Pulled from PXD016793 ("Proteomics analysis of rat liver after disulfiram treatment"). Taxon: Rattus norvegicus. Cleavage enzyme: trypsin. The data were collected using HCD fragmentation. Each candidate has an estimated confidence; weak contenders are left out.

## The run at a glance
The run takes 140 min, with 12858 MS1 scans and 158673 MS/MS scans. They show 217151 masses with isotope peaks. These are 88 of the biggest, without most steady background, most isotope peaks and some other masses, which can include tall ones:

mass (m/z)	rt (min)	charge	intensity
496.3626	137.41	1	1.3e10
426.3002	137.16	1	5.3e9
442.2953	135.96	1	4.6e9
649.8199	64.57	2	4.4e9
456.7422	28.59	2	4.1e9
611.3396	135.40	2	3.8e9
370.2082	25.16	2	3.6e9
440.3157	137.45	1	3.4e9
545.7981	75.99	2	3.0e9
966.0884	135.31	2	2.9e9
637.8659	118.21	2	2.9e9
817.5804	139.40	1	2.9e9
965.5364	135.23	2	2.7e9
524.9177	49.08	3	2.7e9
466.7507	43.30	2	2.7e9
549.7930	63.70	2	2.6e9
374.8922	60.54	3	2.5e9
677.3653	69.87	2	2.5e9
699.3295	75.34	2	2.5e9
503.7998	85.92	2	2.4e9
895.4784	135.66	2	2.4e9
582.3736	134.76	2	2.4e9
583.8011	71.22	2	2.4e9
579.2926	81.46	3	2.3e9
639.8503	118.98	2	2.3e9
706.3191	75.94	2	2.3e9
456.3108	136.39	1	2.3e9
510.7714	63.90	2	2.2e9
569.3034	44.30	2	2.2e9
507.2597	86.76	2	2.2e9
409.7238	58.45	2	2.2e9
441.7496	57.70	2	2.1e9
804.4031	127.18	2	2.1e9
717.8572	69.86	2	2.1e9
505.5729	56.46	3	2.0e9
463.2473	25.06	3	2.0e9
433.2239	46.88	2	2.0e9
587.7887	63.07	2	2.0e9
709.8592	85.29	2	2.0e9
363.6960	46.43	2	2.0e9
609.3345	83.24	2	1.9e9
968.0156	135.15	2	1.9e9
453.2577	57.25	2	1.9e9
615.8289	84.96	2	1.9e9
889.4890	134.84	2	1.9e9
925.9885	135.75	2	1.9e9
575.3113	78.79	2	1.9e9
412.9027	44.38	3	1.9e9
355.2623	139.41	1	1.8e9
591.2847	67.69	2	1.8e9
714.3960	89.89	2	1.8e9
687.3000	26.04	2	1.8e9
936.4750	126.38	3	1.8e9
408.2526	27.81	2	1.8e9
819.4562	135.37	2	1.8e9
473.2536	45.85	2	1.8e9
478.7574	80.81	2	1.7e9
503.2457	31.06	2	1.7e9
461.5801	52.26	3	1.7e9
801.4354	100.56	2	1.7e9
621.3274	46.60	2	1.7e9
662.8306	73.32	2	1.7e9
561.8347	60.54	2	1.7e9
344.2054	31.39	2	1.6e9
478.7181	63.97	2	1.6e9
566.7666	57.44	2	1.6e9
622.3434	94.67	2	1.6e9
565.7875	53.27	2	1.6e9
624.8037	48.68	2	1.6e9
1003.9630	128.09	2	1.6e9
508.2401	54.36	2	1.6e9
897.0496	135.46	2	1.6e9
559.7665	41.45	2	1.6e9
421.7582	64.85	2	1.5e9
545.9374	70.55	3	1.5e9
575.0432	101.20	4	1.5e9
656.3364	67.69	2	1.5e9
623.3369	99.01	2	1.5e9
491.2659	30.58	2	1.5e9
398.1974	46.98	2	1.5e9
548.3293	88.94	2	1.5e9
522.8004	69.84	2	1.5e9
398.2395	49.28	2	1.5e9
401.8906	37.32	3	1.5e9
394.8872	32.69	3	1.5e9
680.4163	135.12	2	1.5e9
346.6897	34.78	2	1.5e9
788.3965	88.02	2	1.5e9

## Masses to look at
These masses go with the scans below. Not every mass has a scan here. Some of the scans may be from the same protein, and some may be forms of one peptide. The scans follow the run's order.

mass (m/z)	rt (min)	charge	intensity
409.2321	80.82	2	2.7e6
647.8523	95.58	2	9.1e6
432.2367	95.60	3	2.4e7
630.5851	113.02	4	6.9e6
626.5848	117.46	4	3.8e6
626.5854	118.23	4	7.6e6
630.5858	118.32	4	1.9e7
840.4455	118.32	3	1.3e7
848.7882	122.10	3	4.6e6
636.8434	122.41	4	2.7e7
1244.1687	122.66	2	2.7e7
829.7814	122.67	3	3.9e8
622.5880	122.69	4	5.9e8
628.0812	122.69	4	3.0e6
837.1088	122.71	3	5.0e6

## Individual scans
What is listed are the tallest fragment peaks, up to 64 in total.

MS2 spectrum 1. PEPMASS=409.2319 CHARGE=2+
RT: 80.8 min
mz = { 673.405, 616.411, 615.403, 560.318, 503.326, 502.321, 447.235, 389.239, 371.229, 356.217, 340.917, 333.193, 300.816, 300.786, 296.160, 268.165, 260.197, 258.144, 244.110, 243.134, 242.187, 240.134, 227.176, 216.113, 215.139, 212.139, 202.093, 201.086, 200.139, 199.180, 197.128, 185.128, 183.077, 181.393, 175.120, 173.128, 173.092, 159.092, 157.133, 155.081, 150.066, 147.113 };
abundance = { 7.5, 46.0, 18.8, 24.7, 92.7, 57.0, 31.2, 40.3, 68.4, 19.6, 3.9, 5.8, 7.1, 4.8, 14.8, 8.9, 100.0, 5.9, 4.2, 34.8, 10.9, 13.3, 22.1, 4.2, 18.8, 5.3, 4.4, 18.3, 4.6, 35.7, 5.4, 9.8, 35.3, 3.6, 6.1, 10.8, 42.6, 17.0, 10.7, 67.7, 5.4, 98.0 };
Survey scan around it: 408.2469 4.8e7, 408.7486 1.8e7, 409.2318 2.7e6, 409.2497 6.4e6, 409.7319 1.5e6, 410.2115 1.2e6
First choice: GSILGGWK 0.99
Labelled peaks:
m/z 147.11: y1
m/z 333.19: y2
m/z 447.24: y4
m/z 560.32: y5
m/z 673.41: y6
m/z 258.14: b3
m/z 371.23: b4
m/z 240.13: b3-H2O
m/z 159.09: W immonium

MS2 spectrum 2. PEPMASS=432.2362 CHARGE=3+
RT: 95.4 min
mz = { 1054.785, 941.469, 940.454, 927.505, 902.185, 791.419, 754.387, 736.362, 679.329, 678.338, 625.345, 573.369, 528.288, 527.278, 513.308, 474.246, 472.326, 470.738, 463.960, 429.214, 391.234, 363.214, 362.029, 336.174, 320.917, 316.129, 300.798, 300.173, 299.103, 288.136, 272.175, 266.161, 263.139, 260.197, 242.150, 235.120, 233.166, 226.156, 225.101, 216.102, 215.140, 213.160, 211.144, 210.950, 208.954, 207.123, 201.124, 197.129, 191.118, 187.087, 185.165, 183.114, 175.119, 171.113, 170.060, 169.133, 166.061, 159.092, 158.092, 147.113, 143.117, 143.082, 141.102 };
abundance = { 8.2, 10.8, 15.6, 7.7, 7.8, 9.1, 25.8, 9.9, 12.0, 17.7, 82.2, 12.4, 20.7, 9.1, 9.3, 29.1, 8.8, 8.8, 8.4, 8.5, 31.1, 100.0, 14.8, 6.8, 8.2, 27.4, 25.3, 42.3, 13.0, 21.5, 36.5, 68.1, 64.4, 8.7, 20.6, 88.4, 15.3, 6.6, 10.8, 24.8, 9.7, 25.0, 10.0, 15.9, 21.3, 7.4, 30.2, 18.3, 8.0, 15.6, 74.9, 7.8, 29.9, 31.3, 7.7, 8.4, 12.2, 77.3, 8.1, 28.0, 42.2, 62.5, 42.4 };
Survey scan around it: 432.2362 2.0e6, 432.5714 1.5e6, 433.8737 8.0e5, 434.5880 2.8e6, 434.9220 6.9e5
First choice: AAVLWEPHKPF 0.99
Labelled peaks:
m/z 263.14: y2
m/z 391.23: y3
m/z 528.29: y4
m/z 625.35: y5
m/z 754.39: y6
m/z 470.74: y7(2+)
m/z 527.28: y8(2+)
m/z 143.08: b2
m/z 242.15: b3
m/z 363.21: internal PHK
m/z 429.21: internal LWE
m/z 159.09: W immonium

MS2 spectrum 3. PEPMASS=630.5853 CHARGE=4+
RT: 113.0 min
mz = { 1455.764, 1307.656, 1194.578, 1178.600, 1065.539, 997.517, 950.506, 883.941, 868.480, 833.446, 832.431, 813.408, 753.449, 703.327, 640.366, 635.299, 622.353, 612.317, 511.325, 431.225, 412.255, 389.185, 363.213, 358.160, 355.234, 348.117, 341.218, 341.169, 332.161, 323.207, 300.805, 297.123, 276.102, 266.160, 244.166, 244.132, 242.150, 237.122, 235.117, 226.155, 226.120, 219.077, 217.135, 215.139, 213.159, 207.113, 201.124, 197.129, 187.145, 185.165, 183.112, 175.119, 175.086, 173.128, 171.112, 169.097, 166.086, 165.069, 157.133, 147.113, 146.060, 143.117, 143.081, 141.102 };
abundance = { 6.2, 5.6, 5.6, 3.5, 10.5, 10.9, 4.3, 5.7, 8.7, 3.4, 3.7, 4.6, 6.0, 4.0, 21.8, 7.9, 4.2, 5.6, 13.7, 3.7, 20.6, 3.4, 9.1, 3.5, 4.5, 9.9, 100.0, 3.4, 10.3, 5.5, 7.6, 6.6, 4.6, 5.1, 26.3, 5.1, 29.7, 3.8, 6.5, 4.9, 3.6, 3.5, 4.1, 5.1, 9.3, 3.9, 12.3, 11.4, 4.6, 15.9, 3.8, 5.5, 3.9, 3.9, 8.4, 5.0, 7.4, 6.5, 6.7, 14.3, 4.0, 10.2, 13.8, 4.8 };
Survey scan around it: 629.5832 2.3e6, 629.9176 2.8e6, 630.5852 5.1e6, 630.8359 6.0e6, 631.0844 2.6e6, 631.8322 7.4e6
First choice: AAVLW(+31.99)EPHKPFTIEDIEVAPPK 0.80
Labelled peaks:
m/z 147.11: y1
m/z 244.17: y2
m/z 341.22: y3
m/z 171.11: y3(2+)
m/z 412.26: y4
m/z 511.33: y5
m/z 640.37: y6
m/z 753.45: y7
m/z 868.48: y8
m/z 997.52: y9
m/z 1455.76: y13
m/z 143.08: b2
m/z 242.15: b3
m/z 355.23: b4
m/z 883.94: b15(2+)
m/z 226.16: y2-H2O
m/z 323.21: y3-H2O
m/z 622.35: y6-H2O
m/z 1178.60: b21-NH3(2+)
m/z 141.10: internal AP-CO
m/z 169.10: internal AP
m/z 185.17: internal VL-CO
m/z 187.15: internal TI-CO
m/z 197.13: internal TI-H2O
m/z 213.16: internal VL
m/z 215.14: internal TI
m/z 235.12: internal PH
m/z 266.16: internal HK
m/z 332.16: internal LW(+31.99)
m/z 348.12: internal W(+31.99)E
m/z 358.16: internal IED
m/z 363.21: internal PHK
m/z 431.23: internal VLW(+31.99)
m/z 703.33: internal PFTIED

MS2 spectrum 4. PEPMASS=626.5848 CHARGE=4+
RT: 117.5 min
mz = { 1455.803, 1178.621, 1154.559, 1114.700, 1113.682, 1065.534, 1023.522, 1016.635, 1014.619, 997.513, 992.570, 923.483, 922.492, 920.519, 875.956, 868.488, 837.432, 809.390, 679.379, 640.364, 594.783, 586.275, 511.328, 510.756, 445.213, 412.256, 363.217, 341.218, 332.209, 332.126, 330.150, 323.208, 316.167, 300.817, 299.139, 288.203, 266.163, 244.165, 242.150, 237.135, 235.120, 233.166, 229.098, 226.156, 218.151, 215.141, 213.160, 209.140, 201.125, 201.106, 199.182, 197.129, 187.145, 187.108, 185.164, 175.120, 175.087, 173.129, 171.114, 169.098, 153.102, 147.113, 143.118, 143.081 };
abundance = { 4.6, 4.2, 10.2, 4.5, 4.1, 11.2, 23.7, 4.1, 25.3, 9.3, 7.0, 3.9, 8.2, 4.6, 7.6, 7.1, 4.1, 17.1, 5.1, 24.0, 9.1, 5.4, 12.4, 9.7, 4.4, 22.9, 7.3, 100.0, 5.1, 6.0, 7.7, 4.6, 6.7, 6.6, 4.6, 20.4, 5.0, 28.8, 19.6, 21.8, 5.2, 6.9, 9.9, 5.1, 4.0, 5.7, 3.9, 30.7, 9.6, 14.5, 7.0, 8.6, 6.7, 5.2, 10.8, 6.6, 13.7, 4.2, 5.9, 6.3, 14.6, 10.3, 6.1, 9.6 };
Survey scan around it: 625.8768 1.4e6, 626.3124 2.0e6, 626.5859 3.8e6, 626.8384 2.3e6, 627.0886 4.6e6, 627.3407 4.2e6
First choice: AAVLW(+15.99)EPHKPFTIEDIEVAPPK 0.45 / AAVLWEP(+15.99)HKPFTIEDIEVAPPK 0.10 / AAVLWEPHKP(+15.99)FTIEDIEVAPPK 0.10
Labelled peaks (first sequence):
m/z 147.11: y1
m/z 244.17: y2
m/z 341.22: y3
m/z 171.11: y3(2+)
m/z 412.26: y4
m/z 511.33: y5
m/z 640.36: y6
m/z 868.49: y8
m/z 997.51: y9
m/z 143.08: b2
m/z 242.15: b3
m/z 875.96: b15(2+)
m/z 226.16: y2-H2O
m/z 323.21: y3-H2O
m/z 923.48: b16-H2O(2+)
m/z 363.22: internal PHK

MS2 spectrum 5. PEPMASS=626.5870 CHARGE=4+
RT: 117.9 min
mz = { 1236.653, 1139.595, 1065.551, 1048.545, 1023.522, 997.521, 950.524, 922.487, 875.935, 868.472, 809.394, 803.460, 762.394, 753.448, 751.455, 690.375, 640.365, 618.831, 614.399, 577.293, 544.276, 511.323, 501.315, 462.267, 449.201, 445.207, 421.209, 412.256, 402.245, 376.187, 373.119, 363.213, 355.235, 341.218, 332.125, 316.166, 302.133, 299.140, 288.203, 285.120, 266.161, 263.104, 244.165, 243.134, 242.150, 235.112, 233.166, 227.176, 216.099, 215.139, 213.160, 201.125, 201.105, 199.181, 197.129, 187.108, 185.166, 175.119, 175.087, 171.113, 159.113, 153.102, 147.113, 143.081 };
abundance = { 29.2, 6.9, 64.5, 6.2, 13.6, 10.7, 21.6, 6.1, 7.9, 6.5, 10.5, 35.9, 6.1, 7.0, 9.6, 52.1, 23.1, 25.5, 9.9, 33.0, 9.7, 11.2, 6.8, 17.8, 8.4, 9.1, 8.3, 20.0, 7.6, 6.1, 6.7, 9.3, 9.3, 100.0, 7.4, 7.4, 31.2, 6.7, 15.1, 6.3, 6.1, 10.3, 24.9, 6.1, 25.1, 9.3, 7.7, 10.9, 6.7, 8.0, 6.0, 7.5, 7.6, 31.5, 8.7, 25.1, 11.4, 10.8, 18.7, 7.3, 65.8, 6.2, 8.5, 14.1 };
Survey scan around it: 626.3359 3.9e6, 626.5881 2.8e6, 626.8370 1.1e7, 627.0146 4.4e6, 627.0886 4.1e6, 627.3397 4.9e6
First choice: AAVLW(+15.99)EPHKPFTIEDIEVAPPK 0.50 / AAVLWEP(+15.99)HKPFTIEDIEVAPPK 0.10 / AAVLWEPHKP(+15.99)FTIEDIEVAPPK 0.05 / AAVLWEPH(+15.99)KPFTIEDIEVAPPK 0.05
Labelled peaks (first sequence):
m/z 147.11: y1
m/z 244.17: y2
m/z 341.22: y3
m/z 171.11: y3(2+)
m/z 412.26: y4
m/z 511.32: y5
m/z 640.37: y6
m/z 753.45: y7
m/z 868.47: y8
m/z 997.52: y9
m/z 143.08: b2
m/z 242.15: b3
m/z 355.24: b4
m/z 1048.55: b9
m/z 875.94: b15(2+)
m/z 363.21: internal PHK
m/z 445.21: internal LW(+15.99)E
m/z 544.28: internal VLW(+15.99)E

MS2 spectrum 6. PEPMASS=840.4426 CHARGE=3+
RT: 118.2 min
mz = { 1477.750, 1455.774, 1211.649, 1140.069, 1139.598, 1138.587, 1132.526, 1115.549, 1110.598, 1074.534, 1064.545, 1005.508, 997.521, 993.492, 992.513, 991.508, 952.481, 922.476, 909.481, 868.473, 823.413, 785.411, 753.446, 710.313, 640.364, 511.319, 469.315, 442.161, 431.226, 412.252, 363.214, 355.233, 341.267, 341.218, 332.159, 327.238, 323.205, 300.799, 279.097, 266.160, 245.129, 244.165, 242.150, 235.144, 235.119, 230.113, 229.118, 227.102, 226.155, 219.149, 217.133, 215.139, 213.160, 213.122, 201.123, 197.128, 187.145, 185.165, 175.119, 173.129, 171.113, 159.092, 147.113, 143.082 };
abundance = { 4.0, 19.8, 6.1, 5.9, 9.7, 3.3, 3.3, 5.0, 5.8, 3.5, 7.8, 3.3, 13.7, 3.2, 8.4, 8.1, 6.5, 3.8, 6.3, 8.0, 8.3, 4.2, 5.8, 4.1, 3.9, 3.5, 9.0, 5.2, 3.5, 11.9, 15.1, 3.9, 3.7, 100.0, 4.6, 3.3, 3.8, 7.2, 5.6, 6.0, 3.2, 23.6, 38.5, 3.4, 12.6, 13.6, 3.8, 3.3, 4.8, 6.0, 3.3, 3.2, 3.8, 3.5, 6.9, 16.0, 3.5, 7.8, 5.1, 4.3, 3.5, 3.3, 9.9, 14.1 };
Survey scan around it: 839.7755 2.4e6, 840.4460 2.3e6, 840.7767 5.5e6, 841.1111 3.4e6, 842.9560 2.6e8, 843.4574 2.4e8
Compared with scan 2, the neutral mass is about 1224.62 Da heavier. Shared peaks include scan 2's b2 and b3. Shifted by that mass, divided by the ion's charge: that scan's y8(2+) to 1139.60 (y19(2+) here).
First choice: AAVLW(+31.99)EPHKPFTIEDIEVAPPK 0.85
Labelled peaks:
m/z 147.11: y1
m/z 244.17: y2
m/z 341.22: y3
m/z 171.11: y3(2+)
m/z 412.25: y4
m/z 511.32: y5
m/z 640.36: y6
m/z 753.45: y7
m/z 868.47: y8
m/z 997.52: y9
m/z 1110.60: y10
m/z 1211.65: y11
m/z 1455.77: y13
m/z 909.48: y16(2+)
m/z 1139.60: y19(2+)
m/z 143.08: b2
m/z 242.15: b3
m/z 355.23: b4
m/z 1064.55: b9
m/z 1138.59: b20(2+)
m/z 226.16: y2-H2O
m/z 323.21: y3-H2O
m/z 1074.53: y18-NH3(2+)
m/z 327.24: a4
m/z 185.17: internal VL-CO
m/z 187.15: internal TI-CO
m/z 197.13: internal TI-H2O
m/z 201.12: internal DI-CO
m/z 213.16: internal VL
m/z 215.14: internal TI
m/z 217.13: internal PF-CO
m/z 227.10: internal EP
m/z 229.12: internal DI
m/z 235.12: internal PH
m/z 245.13: internal PF
m/z 266.16: internal HK
m/z 332.16: internal LW(+31.99)
m/z 363.21: internal PHK
m/z 431.23: internal VLW(+31.99)
m/z 159.09: W immonium

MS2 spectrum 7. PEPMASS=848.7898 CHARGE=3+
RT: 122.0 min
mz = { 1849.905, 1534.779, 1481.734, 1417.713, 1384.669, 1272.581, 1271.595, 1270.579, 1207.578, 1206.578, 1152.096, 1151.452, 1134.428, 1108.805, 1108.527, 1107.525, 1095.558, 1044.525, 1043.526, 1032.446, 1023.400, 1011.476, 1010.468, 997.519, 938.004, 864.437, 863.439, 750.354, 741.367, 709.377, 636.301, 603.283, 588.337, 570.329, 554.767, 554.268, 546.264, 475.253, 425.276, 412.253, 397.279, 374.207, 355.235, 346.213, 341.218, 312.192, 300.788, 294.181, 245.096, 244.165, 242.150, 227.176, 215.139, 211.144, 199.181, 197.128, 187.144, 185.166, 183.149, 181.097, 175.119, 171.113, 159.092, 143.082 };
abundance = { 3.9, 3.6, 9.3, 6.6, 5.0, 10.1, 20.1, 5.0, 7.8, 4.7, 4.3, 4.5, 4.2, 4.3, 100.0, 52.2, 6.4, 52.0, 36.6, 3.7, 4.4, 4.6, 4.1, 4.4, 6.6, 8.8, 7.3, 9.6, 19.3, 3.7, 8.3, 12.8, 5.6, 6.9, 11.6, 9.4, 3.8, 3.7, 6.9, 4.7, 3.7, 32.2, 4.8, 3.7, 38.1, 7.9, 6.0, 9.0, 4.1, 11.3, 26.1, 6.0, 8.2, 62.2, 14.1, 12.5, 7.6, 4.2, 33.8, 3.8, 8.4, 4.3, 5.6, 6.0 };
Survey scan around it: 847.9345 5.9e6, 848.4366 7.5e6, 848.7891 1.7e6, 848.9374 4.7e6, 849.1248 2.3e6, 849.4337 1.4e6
First choice: AAVLWEPH(+57.02)KPFTIEDIEVAPPK 0.20 / AAVLWEPHK(+57.02)PFTIEDIEVAPPK 0.15
Labelled peaks (first sequence):
m/z 244.17: y2
m/z 341.22: y3
m/z 171.11: y3(2+)
m/z 412.25: y4
m/z 997.52: y9
m/z 938.00: y16(2+)
m/z 1095.56: y18(2+)
m/z 1152.10: y19(2+)
m/z 143.08: b2
m/z 242.15: b3
m/z 355.24: b4
m/z 1417.71: b12-NH3
m/z 159.09: W immonium

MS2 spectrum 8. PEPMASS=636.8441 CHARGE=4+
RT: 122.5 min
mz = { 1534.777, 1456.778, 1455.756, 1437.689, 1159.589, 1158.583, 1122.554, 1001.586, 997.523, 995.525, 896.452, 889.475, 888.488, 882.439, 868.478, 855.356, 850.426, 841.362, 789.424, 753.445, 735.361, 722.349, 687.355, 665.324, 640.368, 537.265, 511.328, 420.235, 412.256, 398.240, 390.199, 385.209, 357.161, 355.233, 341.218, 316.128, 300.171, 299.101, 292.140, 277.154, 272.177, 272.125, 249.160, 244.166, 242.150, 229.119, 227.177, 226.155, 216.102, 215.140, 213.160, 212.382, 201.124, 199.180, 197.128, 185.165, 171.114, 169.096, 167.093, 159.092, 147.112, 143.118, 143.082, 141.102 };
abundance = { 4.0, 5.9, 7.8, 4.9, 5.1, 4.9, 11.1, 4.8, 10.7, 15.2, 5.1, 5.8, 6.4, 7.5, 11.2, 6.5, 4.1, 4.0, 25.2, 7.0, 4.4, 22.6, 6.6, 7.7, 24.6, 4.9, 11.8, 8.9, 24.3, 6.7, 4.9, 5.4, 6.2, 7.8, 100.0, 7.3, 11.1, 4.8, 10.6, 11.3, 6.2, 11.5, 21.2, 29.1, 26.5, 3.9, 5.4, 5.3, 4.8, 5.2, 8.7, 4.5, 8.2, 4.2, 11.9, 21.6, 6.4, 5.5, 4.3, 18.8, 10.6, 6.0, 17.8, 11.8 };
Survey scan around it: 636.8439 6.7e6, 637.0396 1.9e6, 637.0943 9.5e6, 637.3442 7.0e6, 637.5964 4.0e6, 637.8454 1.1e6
First choice: AAVLWEPH(+57.02)KPFTIEDIEVAPPK 0.40 / AAVLWEPHK(+57.02)PFTIEDIEVAPPK 0.30
Labelled peaks (first sequence):
m/z 147.11: y1
m/z 244.17: y2
m/z 341.22: y3
m/z 171.11: y3(2+)
m/z 412.26: y4
m/z 511.33: y5
m/z 640.37: y6
m/z 753.45: y7
m/z 868.48: y8
m/z 997.52: y9
m/z 1455.76: y13
m/z 889.48: y15(2+)
m/z 143.08: b2
m/z 242.15: b3
m/z 355.23: b4
m/z 896.45: b15(2+)
m/z 226.16: y2-H2O
m/z 141.10: internal AP-CO
m/z 169.10: internal AP
m/z 185.17: internal VL-CO
m/z 197.13: internal TI-H2O
m/z 201.12: internal DI-CO
m/z 213.16: internal VL
m/z 215.14: internal TI
m/z 229.12: internal DI
m/z 272.18: internal LW-CO
m/z 292.14: internal PH(+57.02)
m/z 300.17: internal LW
m/z 316.13: internal WE
m/z 420.24: internal PH(+57.02)K
m/z 159.09: W immonium

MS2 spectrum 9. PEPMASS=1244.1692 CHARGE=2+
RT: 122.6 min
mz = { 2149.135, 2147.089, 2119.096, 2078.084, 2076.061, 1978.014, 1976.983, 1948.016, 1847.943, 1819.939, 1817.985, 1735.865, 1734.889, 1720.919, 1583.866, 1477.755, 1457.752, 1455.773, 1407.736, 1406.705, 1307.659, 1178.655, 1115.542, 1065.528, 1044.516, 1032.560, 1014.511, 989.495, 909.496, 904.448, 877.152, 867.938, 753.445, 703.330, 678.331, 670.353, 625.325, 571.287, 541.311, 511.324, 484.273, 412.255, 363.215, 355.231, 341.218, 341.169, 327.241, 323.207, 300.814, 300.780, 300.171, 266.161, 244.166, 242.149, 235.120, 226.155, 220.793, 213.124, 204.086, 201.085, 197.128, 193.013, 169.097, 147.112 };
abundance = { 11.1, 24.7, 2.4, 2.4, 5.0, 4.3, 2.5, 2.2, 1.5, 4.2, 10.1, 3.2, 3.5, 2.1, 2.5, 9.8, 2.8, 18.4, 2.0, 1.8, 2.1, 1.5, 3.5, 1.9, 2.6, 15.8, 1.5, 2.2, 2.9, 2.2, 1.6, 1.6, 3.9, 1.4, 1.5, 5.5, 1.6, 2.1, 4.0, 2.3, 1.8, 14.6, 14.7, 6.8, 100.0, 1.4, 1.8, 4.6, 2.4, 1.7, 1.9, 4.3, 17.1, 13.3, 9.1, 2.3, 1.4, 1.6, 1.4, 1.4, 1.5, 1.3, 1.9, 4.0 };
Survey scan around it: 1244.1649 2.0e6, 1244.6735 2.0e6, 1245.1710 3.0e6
Compared with scan 6, the neutral mass is about 31.98 Da lighter. Recurring here: that scan's y1, y2, y3, y4, y5, y7, y13 and y16(2+). Shifted by that mass: scan 6's b9 to 1032.56.
First choice: AAVLWEPHKPFTIEDIEVAPPK 0.99
Labelled peaks:
m/z 147.11: y1
m/z 244.17: y2
m/z 341.22: y3
m/z 412.26: y4
m/z 511.32: y5
m/z 753.45: y7
m/z 1455.77: y13
m/z 1583.87: y14
m/z 1720.92: y15
m/z 1817.99: y16
m/z 909.50: y16(2+)
m/z 242.15: b3
m/z 355.23: b4
m/z 541.31: b5
m/z 670.35: b6
m/z 1032.56: b9
m/z 1734.89: b15
m/z 867.94: b15(2+)
m/z 1847.94: b16
m/z 1976.98: b17
m/z 2076.06: b18
m/z 2147.09: b19
m/z 226.16: y2-H2O
m/z 323.21: y3-H2O
m/z 1065.53: b19-NH3(2+)
m/z 169.10: internal AP
m/z 235.12: internal PH
m/z 266.16: internal HK
m/z 300.17: internal LW
m/z 363.22: internal PHK
m/z 703.33: internal PFTIED

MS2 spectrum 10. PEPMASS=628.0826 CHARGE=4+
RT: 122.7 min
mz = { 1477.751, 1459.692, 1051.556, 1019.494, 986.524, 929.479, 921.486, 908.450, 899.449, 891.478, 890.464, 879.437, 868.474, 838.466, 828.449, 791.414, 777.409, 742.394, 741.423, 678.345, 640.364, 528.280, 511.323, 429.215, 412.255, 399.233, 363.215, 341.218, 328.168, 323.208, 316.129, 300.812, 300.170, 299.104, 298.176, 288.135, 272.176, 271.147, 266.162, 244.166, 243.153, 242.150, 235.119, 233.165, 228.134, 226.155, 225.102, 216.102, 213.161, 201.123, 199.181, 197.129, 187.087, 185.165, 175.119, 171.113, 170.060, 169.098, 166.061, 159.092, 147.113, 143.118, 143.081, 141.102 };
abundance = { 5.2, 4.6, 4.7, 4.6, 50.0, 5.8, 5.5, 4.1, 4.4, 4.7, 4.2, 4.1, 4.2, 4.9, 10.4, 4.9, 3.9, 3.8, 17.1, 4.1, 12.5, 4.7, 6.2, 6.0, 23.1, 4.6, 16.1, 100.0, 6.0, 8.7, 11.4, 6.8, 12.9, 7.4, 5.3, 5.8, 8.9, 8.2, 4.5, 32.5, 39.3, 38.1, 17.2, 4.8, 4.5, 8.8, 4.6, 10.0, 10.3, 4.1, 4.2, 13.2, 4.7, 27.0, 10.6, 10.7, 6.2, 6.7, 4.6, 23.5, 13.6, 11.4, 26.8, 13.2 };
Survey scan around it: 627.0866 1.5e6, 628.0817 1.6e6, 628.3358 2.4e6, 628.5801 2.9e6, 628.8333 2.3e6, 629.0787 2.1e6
Against scan 9, this peptide measures about 21.98 Da heavier. Shared peaks include scan 9's b3, y1, y2, y3, y4 and y5. Moved by the same mass: scan 9's y13 to 1477.75.
First choice: AAVLWEPHKPFTIEDIEVAPPK + a sodium ion in place of a proton (+21.982 Da) (site open) 0.90
Labelled peaks:
m/z 147.11: y1
m/z 244.17: y2
m/z 341.22: y3
m/z 171.11: y3(2+)
m/z 412.26: y4
m/z 511.32: y5
m/z 640.36: y6
m/z 868.47: y8
m/z 1019.49: y9
m/z 1477.75: y13
m/z 143.08: b2
m/z 242.15: b3
m/z 226.16: y2-H2O
m/z 323.21: y3-H2O
m/z 363.22: internal PHK
m/z 429.22: internal LWE
m/z 528.28: internal VLWE
m/z 159.09: W immonium

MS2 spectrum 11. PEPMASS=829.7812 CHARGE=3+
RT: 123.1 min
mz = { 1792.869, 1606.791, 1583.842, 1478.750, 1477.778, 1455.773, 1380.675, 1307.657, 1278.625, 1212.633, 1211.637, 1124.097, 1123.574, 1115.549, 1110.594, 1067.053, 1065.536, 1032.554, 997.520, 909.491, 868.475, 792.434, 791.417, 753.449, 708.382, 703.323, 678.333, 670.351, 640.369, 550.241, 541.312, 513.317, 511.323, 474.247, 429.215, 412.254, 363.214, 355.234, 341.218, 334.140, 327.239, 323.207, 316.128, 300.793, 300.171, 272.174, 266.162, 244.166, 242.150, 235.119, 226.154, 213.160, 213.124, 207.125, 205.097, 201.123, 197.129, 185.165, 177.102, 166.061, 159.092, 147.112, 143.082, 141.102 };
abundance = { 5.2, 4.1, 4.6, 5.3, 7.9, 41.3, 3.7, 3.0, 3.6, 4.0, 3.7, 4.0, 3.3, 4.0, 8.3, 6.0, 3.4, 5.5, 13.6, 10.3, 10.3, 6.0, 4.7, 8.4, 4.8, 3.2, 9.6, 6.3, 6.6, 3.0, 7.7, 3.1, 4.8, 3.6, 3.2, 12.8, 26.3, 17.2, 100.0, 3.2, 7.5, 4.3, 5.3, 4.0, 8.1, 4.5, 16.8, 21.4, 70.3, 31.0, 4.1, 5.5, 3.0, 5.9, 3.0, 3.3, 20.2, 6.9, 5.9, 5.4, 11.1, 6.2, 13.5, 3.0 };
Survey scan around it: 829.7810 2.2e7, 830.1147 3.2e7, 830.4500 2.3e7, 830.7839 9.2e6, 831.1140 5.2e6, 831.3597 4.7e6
The same neutral mass as scan 9, in a different charge state and at about the same time. Shared peaks include that scan's y1, y2, y3, y4, y5, y7, y13 and y16(2+).
First choice: AAVLWEPHKPFTIEDIEVAPPK 0.99
Labelled peaks:
m/z 147.11: y1
m/z 244.17: y2
m/z 341.22: y3
m/z 412.25: y4
m/z 511.32: y5
m/z 640.37: y6
m/z 753.45: y7
m/z 868.48: y8
m/z 997.52: y9
m/z 1110.59: y10
m/z 1211.64: y11
m/z 1455.77: y13
m/z 792.43: y14(2+)
m/z 909.49: y16(2+)
m/z 1067.05: y18(2+)
m/z 143.08: b2
m/z 242.15: b3
m/z 355.23: b4
m/z 541.31: b5
m/z 670.35: b6
m/z 1032.55: b9
m/z 226.15: y2-H2O
m/z 323.21: y3-H2O
m/z 1065.54: b19-NH3(2+)
m/z 327.24: a4
m/z 513.32: a5
m/z 185.17: internal VL-CO
m/z 207.13: internal PH-CO
m/z 213.16: internal VL
m/z 235.12: internal PH
m/z 266.16: internal HK
m/z 272.17: internal LW-CO
m/z 300.17: internal LW
m/z 316.13: internal WE
m/z 363.21: internal PHK
m/z 429.22: internal LWE
m/z 550.24: internal WEPH
m/z 708.38: internal PHKPFT
m/z 159.09: W immonium
m/z 1212.63: y11 isotope

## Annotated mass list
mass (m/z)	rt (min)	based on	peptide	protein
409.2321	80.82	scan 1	GSILGGWK	a variant or close relative of Adh1
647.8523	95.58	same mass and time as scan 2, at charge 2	AAVLWEPHKPF	Adh1
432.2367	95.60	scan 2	AAVLWEPHKPF	Adh1
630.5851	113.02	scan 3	AAVLW(+31.99)EPHKPFTIEDIEVAPPK (uncertain)	Adh1, if the peptide is right
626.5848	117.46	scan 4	AAVLW(+15.99)EPHKPFTIEDIEVAPPK (only a guess)	Adh1, if the peptide is right
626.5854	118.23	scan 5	AAVLW(+15.99)EPHKPFTIEDIEVAPPK (uncertain)	Adh1, if the peptide is right
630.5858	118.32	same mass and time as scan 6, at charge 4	AAVLW(+31.99)EPHKPFTIEDIEVAPPK	Adh1
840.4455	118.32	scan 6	AAVLW(+31.99)EPHKPFTIEDIEVAPPK	Adh1
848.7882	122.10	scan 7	AAVLWEPH(+57.02)KPFTIEDIEVAPPK (only a guess)	Adh1, if the peptide is right
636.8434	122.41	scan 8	AAVLWEPH(+57.02)KPFTIEDIEVAPPK (only a guess)	Adh1, if the peptide is right
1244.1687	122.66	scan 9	AAVLWEPHKPFTIEDIEVAPPK	Adh1
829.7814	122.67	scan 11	AAVLWEPHKPFTIEDIEVAPPK	Adh1
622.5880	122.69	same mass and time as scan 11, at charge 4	AAVLWEPHKPFTIEDIEVAPPK	Adh1
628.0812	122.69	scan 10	AAVLWEPHKPFTIEDIEVAPPK, carrying a sodium ion in place of a proton (+21.982 Da) at an undetermined site	Adh1
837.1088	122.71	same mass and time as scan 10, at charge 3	AAVLWEPHKPFTIEDIEVAPPK with a sodium ion in place of a proton (+21.982 Da) (unlocalised)	Adh1

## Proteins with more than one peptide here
- Scans 1, 2, 6, 9, 10 and 11: 3 peptides of Alcohol dehydrogenase 1 (Adh1, P06757) or of its close relatives. Scans 3, 4, 5, 7 and 8 may belong here too.